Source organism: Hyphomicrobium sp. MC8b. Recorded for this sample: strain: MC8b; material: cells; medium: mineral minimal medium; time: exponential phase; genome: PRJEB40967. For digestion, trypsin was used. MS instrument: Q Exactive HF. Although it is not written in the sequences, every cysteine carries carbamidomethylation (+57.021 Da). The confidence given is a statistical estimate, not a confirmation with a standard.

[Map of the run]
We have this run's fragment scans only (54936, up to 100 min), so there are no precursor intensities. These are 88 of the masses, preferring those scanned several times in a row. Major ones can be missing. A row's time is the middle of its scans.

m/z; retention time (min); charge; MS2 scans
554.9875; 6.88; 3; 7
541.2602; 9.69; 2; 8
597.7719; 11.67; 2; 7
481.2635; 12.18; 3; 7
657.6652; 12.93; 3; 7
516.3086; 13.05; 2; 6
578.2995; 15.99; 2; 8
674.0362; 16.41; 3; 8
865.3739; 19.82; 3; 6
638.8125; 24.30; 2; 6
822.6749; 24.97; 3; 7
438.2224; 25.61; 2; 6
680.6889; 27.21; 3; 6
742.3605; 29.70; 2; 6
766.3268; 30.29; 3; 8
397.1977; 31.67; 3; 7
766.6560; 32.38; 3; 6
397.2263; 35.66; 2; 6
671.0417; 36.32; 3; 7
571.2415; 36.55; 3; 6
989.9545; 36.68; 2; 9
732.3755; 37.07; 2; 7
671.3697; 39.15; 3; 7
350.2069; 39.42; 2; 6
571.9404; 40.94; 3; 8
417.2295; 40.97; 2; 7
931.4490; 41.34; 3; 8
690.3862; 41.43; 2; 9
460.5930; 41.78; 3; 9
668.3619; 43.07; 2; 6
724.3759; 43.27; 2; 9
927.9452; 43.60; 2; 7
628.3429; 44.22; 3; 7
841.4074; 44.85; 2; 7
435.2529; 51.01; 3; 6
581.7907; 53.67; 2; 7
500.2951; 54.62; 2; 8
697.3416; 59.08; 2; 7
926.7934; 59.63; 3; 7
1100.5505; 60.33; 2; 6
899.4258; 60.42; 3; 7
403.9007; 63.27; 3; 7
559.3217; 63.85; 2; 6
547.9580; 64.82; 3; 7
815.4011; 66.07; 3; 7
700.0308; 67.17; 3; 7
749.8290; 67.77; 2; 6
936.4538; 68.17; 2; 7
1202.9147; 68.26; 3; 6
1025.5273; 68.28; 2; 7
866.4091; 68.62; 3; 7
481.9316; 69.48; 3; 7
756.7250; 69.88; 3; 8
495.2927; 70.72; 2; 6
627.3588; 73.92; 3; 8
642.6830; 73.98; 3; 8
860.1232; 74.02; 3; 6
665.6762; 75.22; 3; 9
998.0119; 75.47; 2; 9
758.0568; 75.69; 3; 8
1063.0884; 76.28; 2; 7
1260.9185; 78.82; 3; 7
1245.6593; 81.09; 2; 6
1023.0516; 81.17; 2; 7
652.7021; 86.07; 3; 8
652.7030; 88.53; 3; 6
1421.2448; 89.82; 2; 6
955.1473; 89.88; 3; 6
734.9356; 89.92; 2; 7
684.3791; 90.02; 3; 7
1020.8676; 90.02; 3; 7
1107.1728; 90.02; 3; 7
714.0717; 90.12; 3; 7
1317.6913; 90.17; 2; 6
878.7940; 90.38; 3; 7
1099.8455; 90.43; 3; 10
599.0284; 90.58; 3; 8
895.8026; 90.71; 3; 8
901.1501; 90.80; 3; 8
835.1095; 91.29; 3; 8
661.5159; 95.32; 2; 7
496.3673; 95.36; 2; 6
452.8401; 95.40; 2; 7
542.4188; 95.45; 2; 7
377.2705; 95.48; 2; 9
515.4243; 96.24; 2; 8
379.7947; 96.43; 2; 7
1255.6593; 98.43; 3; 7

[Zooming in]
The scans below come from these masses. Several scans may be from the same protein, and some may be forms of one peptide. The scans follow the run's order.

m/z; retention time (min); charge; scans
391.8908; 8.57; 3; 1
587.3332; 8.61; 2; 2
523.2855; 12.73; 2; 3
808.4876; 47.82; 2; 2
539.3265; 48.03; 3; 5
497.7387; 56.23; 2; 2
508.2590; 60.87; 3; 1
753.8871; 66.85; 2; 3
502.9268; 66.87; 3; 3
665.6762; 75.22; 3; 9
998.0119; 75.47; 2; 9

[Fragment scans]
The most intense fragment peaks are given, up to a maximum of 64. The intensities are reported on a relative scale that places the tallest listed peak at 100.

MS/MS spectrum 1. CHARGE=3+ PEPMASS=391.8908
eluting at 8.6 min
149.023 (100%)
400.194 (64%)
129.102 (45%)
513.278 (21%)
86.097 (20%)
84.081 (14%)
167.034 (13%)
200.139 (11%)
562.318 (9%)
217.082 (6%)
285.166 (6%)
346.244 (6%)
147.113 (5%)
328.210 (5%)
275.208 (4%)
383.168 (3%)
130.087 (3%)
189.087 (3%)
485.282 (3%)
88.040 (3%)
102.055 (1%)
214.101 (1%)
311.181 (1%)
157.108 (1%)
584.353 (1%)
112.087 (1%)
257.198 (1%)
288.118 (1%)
Fragment assignments:
- 147.11: y1 +K
- 275.21: y2 +K
- 346.24: y3 +A
- 562.32: y5 +SQ(deam)
- 285.17: b2 +RQ
- 400.19: b3 +D
- 513.28: b4 +L
- 129.10: y1-H2O
- 130.09: y1-NH3
- 257.20: y2-H2O
- 383.17: b3-NH3
- 485.28: a4
- 189.09: int(SQ(deam)-CO)
- 200.14: int(AK)
- 217.08: int(SQ(deam))
- 288.12: int(SQ(deam)A)
- 84.08: Imm-K-NH3
- 86.10: Imm-L/I
- 88.04: Imm-D
- 112.09: Imm-R-NH3
Hits:
1. RQDLVSQ(deam)AKK, 98%

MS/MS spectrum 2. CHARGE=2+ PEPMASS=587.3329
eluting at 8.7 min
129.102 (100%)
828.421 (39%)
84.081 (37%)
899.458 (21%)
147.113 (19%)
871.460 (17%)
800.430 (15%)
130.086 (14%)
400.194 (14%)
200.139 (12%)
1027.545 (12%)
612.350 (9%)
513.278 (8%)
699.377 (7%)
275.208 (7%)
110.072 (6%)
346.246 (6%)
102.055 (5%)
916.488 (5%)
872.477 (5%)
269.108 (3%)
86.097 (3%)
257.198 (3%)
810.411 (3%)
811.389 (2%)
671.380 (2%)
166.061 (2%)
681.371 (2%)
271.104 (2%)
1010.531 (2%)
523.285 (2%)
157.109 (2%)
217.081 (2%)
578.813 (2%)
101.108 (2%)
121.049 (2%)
Same neutral mass as scan 1, in a different charge state and at about the same time. Shared peaks include that scan's b3, b4, y1, y2 and y3.
Fragment assignments:
- 147.11: y1 +K
- 275.21: y2 +K
- 346.25: y3 +A
- 400.19: b3 +RQD
- 513.28: b4 +L
- 612.35: b5 +V
- 699.38: b6 +S
- 828.42: b7 +Q(deam)
- 899.46: b8 +A
- 1027.55: b9 +K
- 129.10: y1-H2O
- 130.09: y1-NH3
- 257.20: y2-H2O
- 872.48: y8-NH3
- 681.37: b6-H2O
- 810.41: b7-H2O
- 811.39: b7-NH3
- 1010.53: b9-NH3
- 671.38: a6
- 800.43: a7
- 871.46: a8
- 200.14: int(AK)
- 217.08: int(SQ(deam))
- 84.08: Imm-K-NH3
- 86.10: Imm-L/I
- 101.11: Imm-K
Hits:
1. RQDLVSQ(deam)AKK, 99%

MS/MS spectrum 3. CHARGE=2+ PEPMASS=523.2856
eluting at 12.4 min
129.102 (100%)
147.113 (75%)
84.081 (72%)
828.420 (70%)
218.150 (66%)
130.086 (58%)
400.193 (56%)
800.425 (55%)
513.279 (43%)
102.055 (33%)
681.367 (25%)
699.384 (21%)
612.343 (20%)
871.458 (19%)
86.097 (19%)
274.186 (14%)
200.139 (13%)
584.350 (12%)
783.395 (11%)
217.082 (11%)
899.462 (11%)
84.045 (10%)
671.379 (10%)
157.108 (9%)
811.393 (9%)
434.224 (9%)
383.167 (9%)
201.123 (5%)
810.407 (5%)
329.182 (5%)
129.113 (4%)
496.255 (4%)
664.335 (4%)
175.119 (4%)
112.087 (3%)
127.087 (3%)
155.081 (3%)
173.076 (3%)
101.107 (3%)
Against scan 1, the neutral mass is about 128.09 Da lighter. Shared peaks include scan 1's b3, b4 and y1. Shifted by that mass: scan 1's y3 to 218.15 (y2 here), y5 to 434.22 (y4 here).
Fragment assignments:
- 147.11: y1 +K
- 218.15: y2 +A
- 434.22: y4 +SQ(deam)
- 400.19: b3 +RQD
- 513.28: b4 +L
- 612.34: b5 +V
- 699.38: b6 +S
- 828.42: b7 +Q(deam)
- 899.46: b8 +A
- 129.10: y1-H2O
- 130.09: y1-NH3
- 200.14: y2-H2O
- 201.12: y2-NH3
- 329.18: y3-H2O
- 871.46: y8-H2O
- 383.17: b3-NH3
- 496.26: b4-NH3
- 681.37: b6-H2O
- 810.41: b7-H2O
- 811.39: b7-NH3
- 129.11: a1
- 584.35: a5
- 671.38: a6
- 800.43: a7
- 217.08: int(SQ(deam))
- 84.05: Imm-Q-NH3
- 84.08: Imm-K-NH3
- 86.10: Imm-L/I
- 101.11: Imm-K
- 112.09: Imm-R-NH3
Hits:
1. RQDLVSQ(deam)AK, 99%

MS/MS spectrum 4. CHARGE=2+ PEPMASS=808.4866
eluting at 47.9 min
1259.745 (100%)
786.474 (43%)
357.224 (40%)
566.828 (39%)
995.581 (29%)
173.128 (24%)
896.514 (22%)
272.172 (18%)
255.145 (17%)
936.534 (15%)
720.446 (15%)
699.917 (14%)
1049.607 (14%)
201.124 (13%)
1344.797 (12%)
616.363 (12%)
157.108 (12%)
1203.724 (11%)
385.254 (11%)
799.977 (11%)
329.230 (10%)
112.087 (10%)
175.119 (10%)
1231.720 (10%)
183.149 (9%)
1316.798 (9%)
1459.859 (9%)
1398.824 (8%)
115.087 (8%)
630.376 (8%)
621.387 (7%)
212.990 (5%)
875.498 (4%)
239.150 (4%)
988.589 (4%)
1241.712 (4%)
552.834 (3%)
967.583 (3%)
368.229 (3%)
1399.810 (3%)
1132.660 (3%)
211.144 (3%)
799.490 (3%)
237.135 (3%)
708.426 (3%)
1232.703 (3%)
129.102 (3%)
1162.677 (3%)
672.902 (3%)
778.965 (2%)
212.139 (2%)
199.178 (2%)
Fragment assignments:
- 175.12: y1 +R
- 272.17: y2 +P
- 385.25: y3 +L
- 621.39: y5 +HV
- 720.45: y6 +V
- 936.53: y8 +SE
- 1049.61: y9 +L
- 1162.68: y10 +I
- 1259.75: y11 +P
- 630.38: y11(2+)
- 708.43: y12(2+) +R
- 201.12: b2 +TV
- 357.22: b3 +R
- 896.51: b8
- 995.58: b9 +V
- 1132.66: b10 +H
- 566.83: b10(2+)
- 1231.72: b11 +V
- 616.36: b11(2+)
- 1344.80: b12 +L
- 672.90: b12(2+)
- 157.11: y1-H2O
- 255.15: y2-NH3
- 368.23: y3-NH3
- 1241.71: y11-H2O
- 1398.82: y12-NH3
- 699.92: y12-NH3(2+)
- 173.13: a2
- 329.23: a3
- 1203.72: a11
- 1316.80: a12
- 799.49: prec-H2O(2+)
- 799.98: prec-NH3(2+)
- 183.15: int(PI-CO)
- 211.14: int(PI)
- 237.14: int(VH)
- 112.09: Imm-R-NH3
Hits:
1. TVRPILSEVHVLPR, 99%

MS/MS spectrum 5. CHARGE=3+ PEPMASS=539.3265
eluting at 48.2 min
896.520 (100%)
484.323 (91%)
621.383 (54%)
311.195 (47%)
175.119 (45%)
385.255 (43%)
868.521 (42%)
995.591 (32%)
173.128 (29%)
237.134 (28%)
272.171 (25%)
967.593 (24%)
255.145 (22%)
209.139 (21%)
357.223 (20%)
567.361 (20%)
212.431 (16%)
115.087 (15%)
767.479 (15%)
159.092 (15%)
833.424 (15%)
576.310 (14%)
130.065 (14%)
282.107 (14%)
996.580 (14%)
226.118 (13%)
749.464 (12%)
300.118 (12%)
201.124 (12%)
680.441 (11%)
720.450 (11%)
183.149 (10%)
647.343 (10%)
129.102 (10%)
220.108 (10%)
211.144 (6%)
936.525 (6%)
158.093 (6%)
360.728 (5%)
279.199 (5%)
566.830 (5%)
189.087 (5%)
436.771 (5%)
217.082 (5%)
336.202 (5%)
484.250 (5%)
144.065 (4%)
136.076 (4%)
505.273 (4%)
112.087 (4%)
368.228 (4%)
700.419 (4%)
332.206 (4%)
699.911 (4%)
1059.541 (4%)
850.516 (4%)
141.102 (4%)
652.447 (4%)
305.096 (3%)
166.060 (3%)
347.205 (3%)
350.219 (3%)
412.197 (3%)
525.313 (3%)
The same neutral mass as scan 4, at another charge and at about the same time. Recurring here: that scan's b9, b10(2+), y1, y2, y3, y5, y6 and y8.
Fragment assignments:
- 175.12: y1 +R
- 272.17: y2 +P
- 385.26: y3 +L
- 484.32: y4 +V
- 621.38: y5 +H
- 311.20: y5(2+)
- 720.45: y6 +V
- 360.73: y6(2+)
- 936.53: y8 +SE
- 525.31: y9(2+) +L
- 201.12: b2 +TV
- 357.22: b3 +R
- 567.36: b5 +PI
- 680.44: b6 +L
- 767.48: b7 +S
- 896.52: b8 +E
- 995.59: b9 +V
- 566.83: b10(2+) +H
- 158.09: y1-NH3
- 255.15: y2-NH3
- 368.23: y3-NH3
- 699.91: y12-NH3(2+)
- 749.46: b7-H2O
- 173.13: a2
- 652.45: a6
- 868.52: a8
- 967.59: a9
- 183.15: int(PI-CO)
- 189.09: int(SE-CO)
- 209.14: int(VH-CO)
- 211.14: int(PI)
- 217.08: int(SE)
- 237.13: int(VH)
- 336.20: int(VHV)
- 350.22: int(HVL)
- 112.09: Imm-R-NH3
- 700.42: y12-NH3(2+) 13C
Hits:
1. TVRPILSEVHVLPR, 99%

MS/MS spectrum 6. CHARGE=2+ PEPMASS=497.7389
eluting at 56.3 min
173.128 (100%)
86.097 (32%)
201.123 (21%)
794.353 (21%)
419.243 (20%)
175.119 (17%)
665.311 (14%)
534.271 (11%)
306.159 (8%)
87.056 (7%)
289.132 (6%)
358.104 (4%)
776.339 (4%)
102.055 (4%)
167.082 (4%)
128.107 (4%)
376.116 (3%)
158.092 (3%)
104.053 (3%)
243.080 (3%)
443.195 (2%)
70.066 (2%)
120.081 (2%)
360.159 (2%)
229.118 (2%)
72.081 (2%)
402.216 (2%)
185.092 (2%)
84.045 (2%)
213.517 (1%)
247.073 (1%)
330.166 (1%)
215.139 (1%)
Fragment assignments:
- 175.12: y1 +R
- 306.16: y2 +M
- 419.24: y3 +I
- 534.27: y4 +D
- 665.31: y5 +M
- 794.35: y6 +E
- 201.12: b2 +SL
- 330.17: b3 +E
- 158.09: y1-NH3
- 289.13: y2-NH3
- 402.22: y3-NH3
- 776.34: y6-H2O
- 443.20: b4-H2O
- 173.13: a2
- 229.12: int(DI)
- 247.07: int(MD)
- 358.10: int(EMD-H2O)
- 360.16: int(MDI)
- 376.12: int(EMD)
- 84.05: Imm-E-H2O
- 86.10: Imm-L/I
- 102.06: Imm-E
- 104.05: Imm-M
Hits:
1. SLEMDIMR, 99%

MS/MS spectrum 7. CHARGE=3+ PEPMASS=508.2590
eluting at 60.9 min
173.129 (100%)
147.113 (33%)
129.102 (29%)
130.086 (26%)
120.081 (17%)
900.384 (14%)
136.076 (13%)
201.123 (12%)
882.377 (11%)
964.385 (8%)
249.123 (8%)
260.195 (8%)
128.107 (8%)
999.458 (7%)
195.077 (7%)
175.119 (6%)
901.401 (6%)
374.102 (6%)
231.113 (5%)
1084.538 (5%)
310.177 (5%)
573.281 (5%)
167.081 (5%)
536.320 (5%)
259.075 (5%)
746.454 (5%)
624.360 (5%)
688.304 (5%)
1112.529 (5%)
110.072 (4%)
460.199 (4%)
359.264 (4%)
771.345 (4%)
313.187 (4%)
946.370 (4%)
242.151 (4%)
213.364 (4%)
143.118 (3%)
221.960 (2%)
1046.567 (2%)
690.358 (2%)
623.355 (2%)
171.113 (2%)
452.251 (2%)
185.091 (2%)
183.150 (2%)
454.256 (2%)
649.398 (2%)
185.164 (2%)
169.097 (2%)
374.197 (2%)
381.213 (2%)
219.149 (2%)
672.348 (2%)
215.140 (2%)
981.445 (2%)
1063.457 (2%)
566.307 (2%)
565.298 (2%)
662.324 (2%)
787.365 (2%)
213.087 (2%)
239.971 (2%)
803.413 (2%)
Fragment assignments:
- 147.11: y1 +K
- 260.20: y2 +L
- 359.26: y3 +V
- 1046.57: y9
- 201.12: b2 +SL
- 129.10: y1-H2O
- 130.09: y1-NH3
- 173.13: a2
- 460.20: int(MRGD)
Hits:
1. SLEM(ox)DIMRGDVLK, 80%
2. SLEMDIM(ox)RGDVLK, 5%
The doubt is over which residue is modified.

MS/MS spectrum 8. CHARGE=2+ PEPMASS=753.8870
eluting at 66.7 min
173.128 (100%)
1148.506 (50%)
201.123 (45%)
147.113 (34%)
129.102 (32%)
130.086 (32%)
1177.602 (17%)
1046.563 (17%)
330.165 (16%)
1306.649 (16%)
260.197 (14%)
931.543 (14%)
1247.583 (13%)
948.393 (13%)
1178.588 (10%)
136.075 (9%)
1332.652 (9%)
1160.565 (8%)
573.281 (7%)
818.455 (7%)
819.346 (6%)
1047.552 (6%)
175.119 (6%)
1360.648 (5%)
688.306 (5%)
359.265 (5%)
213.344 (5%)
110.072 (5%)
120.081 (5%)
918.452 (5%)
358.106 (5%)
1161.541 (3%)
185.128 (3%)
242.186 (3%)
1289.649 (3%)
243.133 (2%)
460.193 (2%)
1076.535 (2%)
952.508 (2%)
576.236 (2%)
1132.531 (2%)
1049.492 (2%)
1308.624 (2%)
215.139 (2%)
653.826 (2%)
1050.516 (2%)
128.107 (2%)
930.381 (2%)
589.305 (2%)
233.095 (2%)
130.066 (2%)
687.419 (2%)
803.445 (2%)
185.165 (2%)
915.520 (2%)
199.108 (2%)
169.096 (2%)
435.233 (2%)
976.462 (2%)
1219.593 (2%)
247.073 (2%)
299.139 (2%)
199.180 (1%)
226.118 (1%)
Relative to scan 6, this peptide measures about 512.30 Da heavier. Recurring here: scan 6's b2 and b3. Shifted by that mass: scan 6's y1 to 687.42 (y6 here), y2 to 818.46 (y7 here), y3 to 931.54 (y8 here), y4 to 1046.56 (y9 here), y5 to 1177.60 (y10 here).
Fragment assignments:
- 147.11: y1 +K
- 260.20: y2 +L
- 359.27: y3 +V
- 687.42: y6 +RGD
- 818.46: y7 +M
- 931.54: y8 +I
- 1046.56: y9 +D
- 1177.60: y10 +M
- 589.31: y10(2+)
- 1306.65: y11 +E
- 653.83: y11(2+)
- 201.12: b2 +SL
- 330.17: b3 +E
- 576.24: b5 +MD
- 976.46: b8 +IMR
- 1148.51: b10 +GD
- 1247.58: b11 +V
- 1360.65: b12 +L
- 129.10: y1-H2O
- 130.09: y1-NH3
- 242.19: y2-H2O
- 1160.57: y10-NH3
- 173.13: a2
- 215.14: int(LE-CO)
- 243.13: int(LE)
- 247.07: int(MD)
Hits:
1. SLEMDIMRGDVLK, 99%

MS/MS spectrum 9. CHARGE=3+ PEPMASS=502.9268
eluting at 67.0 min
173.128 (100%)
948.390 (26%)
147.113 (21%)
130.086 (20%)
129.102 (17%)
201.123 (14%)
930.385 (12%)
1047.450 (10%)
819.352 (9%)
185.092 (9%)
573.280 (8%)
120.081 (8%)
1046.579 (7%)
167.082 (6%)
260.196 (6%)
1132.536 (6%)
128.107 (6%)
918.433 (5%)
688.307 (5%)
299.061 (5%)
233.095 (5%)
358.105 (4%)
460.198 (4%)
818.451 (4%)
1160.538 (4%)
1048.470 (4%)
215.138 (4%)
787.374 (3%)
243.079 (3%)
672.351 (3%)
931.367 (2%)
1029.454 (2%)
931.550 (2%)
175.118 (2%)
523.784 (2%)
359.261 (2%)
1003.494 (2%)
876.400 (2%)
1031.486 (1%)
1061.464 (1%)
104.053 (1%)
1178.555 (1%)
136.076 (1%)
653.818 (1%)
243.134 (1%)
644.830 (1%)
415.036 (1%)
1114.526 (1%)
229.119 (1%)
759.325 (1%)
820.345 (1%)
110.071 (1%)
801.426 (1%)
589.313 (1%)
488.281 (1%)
Same neutral mass as scan 8, at another charge and at about the same time. Shared peaks include scan 8's y1, y2, y3, y7, y8, y9, y10(2+) and y11(2+).
Fragment assignments:
- 147.11: y1 +K
- 260.20: y2 +L
- 359.26: y3 +V
- 818.45: y7
- 931.55: y8 +I
- 1046.58: y9 +D
- 523.78: y9(2+)
- 589.31: y10(2+) +M
- 653.82: y11(2+) +E
- 201.12: b2 +SL
- 820.35: b7
- 129.10: y1-H2O
- 130.09: y1-NH3
- 801.43: y7-NH3
- 644.83: y11-H2O(2+)
- 173.13: a2
- 215.14: int(LE-CO)
- 229.12: int(DI)
- 243.13: int(LE)
- 460.20: int(MRGD)
- 104.05: Imm-M
Hits:
1. SLEMDIMRGDVLK, 99%

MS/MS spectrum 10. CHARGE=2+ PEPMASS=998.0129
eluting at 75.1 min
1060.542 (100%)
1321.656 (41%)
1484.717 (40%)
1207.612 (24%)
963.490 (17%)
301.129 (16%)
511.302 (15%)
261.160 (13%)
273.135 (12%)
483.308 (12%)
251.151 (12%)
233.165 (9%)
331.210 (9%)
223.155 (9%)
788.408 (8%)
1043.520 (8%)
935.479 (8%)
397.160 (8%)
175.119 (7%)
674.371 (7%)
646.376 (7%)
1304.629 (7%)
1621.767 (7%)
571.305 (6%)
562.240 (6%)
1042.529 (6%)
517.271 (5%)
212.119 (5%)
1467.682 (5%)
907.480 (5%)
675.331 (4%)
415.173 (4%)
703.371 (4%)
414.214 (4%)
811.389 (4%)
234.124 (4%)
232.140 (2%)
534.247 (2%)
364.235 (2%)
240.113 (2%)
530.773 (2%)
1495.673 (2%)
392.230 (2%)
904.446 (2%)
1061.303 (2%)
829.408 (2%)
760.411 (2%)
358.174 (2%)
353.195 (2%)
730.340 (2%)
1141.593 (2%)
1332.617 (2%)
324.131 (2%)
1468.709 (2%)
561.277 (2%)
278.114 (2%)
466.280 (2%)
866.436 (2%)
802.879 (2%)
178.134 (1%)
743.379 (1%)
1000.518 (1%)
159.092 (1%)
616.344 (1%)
Fragment assignments:
- 175.12: y1 +R
- 232.14: y2 +G
- 331.21: y3 +V
- 517.27: y5 +GE
- 616.34: y6 +V
- 703.37: y7 +S
- 866.44: y8 +Y
- 963.49: y9 +P
- 1060.54: y10 +P
- 530.77: y10(2+)
- 1207.61: y11 +F
- 1321.66: y12 +N
- 1484.72: y13 +Y
- 1621.77: y14 +H
- 811.39: y14(2+)
- 261.16: b2 +FL
- 511.30: b4 +LH
- 674.37: b5 +Y
- 788.41: b6 +N
- 935.48: b7 +F
- 1042.53: y10-H2O
- 1043.52: y10-NH3
- 1304.63: y12-NH3
- 1467.68: y13-NH3
- 802.88: y14-NH3(2+)
- 233.17: a2
- 483.31: a4
- 760.41: a6
- 907.48: a7
- 223.16: int(LH-CO)
- 251.15: int(LH)
- 273.14: int(HY-CO)
- 278.11: int(YN)
- 301.13: int(HY)
- 358.17: int(PPY)
- 364.24: int(LLH)
- 414.21: int(LHY)
- 415.17: int(HYN)
- 562.24: int(HYNF)
Hits:
1. FLLHYNFPPYSVGEVGR, 99%

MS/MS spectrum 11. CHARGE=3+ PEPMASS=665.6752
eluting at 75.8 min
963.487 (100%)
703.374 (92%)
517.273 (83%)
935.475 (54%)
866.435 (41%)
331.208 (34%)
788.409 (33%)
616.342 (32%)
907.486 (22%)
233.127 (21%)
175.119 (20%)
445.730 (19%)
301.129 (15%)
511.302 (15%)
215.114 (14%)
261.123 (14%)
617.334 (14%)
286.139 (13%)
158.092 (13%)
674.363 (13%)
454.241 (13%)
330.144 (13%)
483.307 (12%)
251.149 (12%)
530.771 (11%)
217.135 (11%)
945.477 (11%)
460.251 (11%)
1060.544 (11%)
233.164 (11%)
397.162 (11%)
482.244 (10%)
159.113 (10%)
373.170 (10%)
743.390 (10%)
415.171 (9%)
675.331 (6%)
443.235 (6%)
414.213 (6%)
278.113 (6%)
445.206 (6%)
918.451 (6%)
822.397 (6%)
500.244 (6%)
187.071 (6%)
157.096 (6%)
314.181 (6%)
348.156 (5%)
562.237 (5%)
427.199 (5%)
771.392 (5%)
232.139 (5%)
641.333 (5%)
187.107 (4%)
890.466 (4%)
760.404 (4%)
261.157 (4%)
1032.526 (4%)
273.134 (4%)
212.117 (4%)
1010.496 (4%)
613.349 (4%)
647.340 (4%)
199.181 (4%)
The same neutral mass as scan 10, in a different charge state. Shared peaks include that scan's y3, y5, y6, y7, y8, y9, y10 and y10(2+).
Fragment assignments:
- 175.12: y1 +R
- 232.14: y2 +G
- 331.21: y3 +V
- 460.25: y4 +E
- 517.27: y5 +G
- 616.34: y6 +V
- 703.37: y7 +S
- 866.44: y8 +Y
- 963.49: y9 +P
- 482.24: y9(2+)
- 1060.54: y10 +P
- 530.77: y10(2+)
- 261.16: b2 +FL
- 511.30: b4 +LH
- 674.36: b5 +Y
- 788.41: b6 +N
- 935.48: b7 +F
- 1032.53: b8 +P
- 158.09: y1-NH3
- 215.11: y2-NH3
- 314.18: y3-NH3
- 500.24: y5-NH3
- 945.48: y9-H2O
- 771.39: b6-NH3
- 918.45: b7-NH3
- 233.16: a2
- 483.31: a4
- 907.49: a7
- 157.10: int(VG)
- 159.11: int(SV-CO)
- 187.07: int(GE)
- 187.11: int(SV)
- 233.13: int(PY-CO)
- 251.15: int(LH)
- 261.12: int(PY)
- 273.13: int(HY-CO)
- 278.11: int(YN)
- 286.14: int(VGE)
- 301.13: int(HY)
- 330.14: int(PYS-H2O)
- 348.16: int(PYS)
- 373.17: int(SVGE)
- 414.21: int(LHY)
- 415.17: int(HYN)
- 445.21: int(PPYS)
- 562.24: int(HYNF)
Hits:
1. FLLHYNFPPYSVGEVGR, 99%

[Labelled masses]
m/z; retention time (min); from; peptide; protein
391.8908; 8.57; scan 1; RQDLVSQ(deam)AKK; pnp
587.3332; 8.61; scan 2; RQDLVSQ(deam)AKK; pnp
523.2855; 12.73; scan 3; RQDLVSQ(deam)AK; pnp
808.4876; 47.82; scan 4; TVRPILSEVHVLPR; pnp
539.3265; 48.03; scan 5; TVRPILSEVHVLPR; pnp
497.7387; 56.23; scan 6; SLEMDIMR; pnp
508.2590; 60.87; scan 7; SLEM(ox)DIMRGDVLK (site uncertain); pnp
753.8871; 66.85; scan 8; SLEMDIMRGDVLK; pnp
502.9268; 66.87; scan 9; SLEMDIMRGDVLK; pnp
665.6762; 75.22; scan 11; FLLHYNFPPYSVGEVGR; pnp
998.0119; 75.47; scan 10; FLLHYNFPPYSVGEVGR; pnp

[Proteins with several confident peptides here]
- Scans 1, 2, 3, 4, 5, 6, 7, 8, 9, 10 and 11: 6 peptides of Polyribonucleotide nucleotidyltransferase (pnp, A0A1I7NTK7, Hyphomicrobium facile). These scans cover residues 265-274, 299-311, 323-336 and 376-392 of its 735 residues.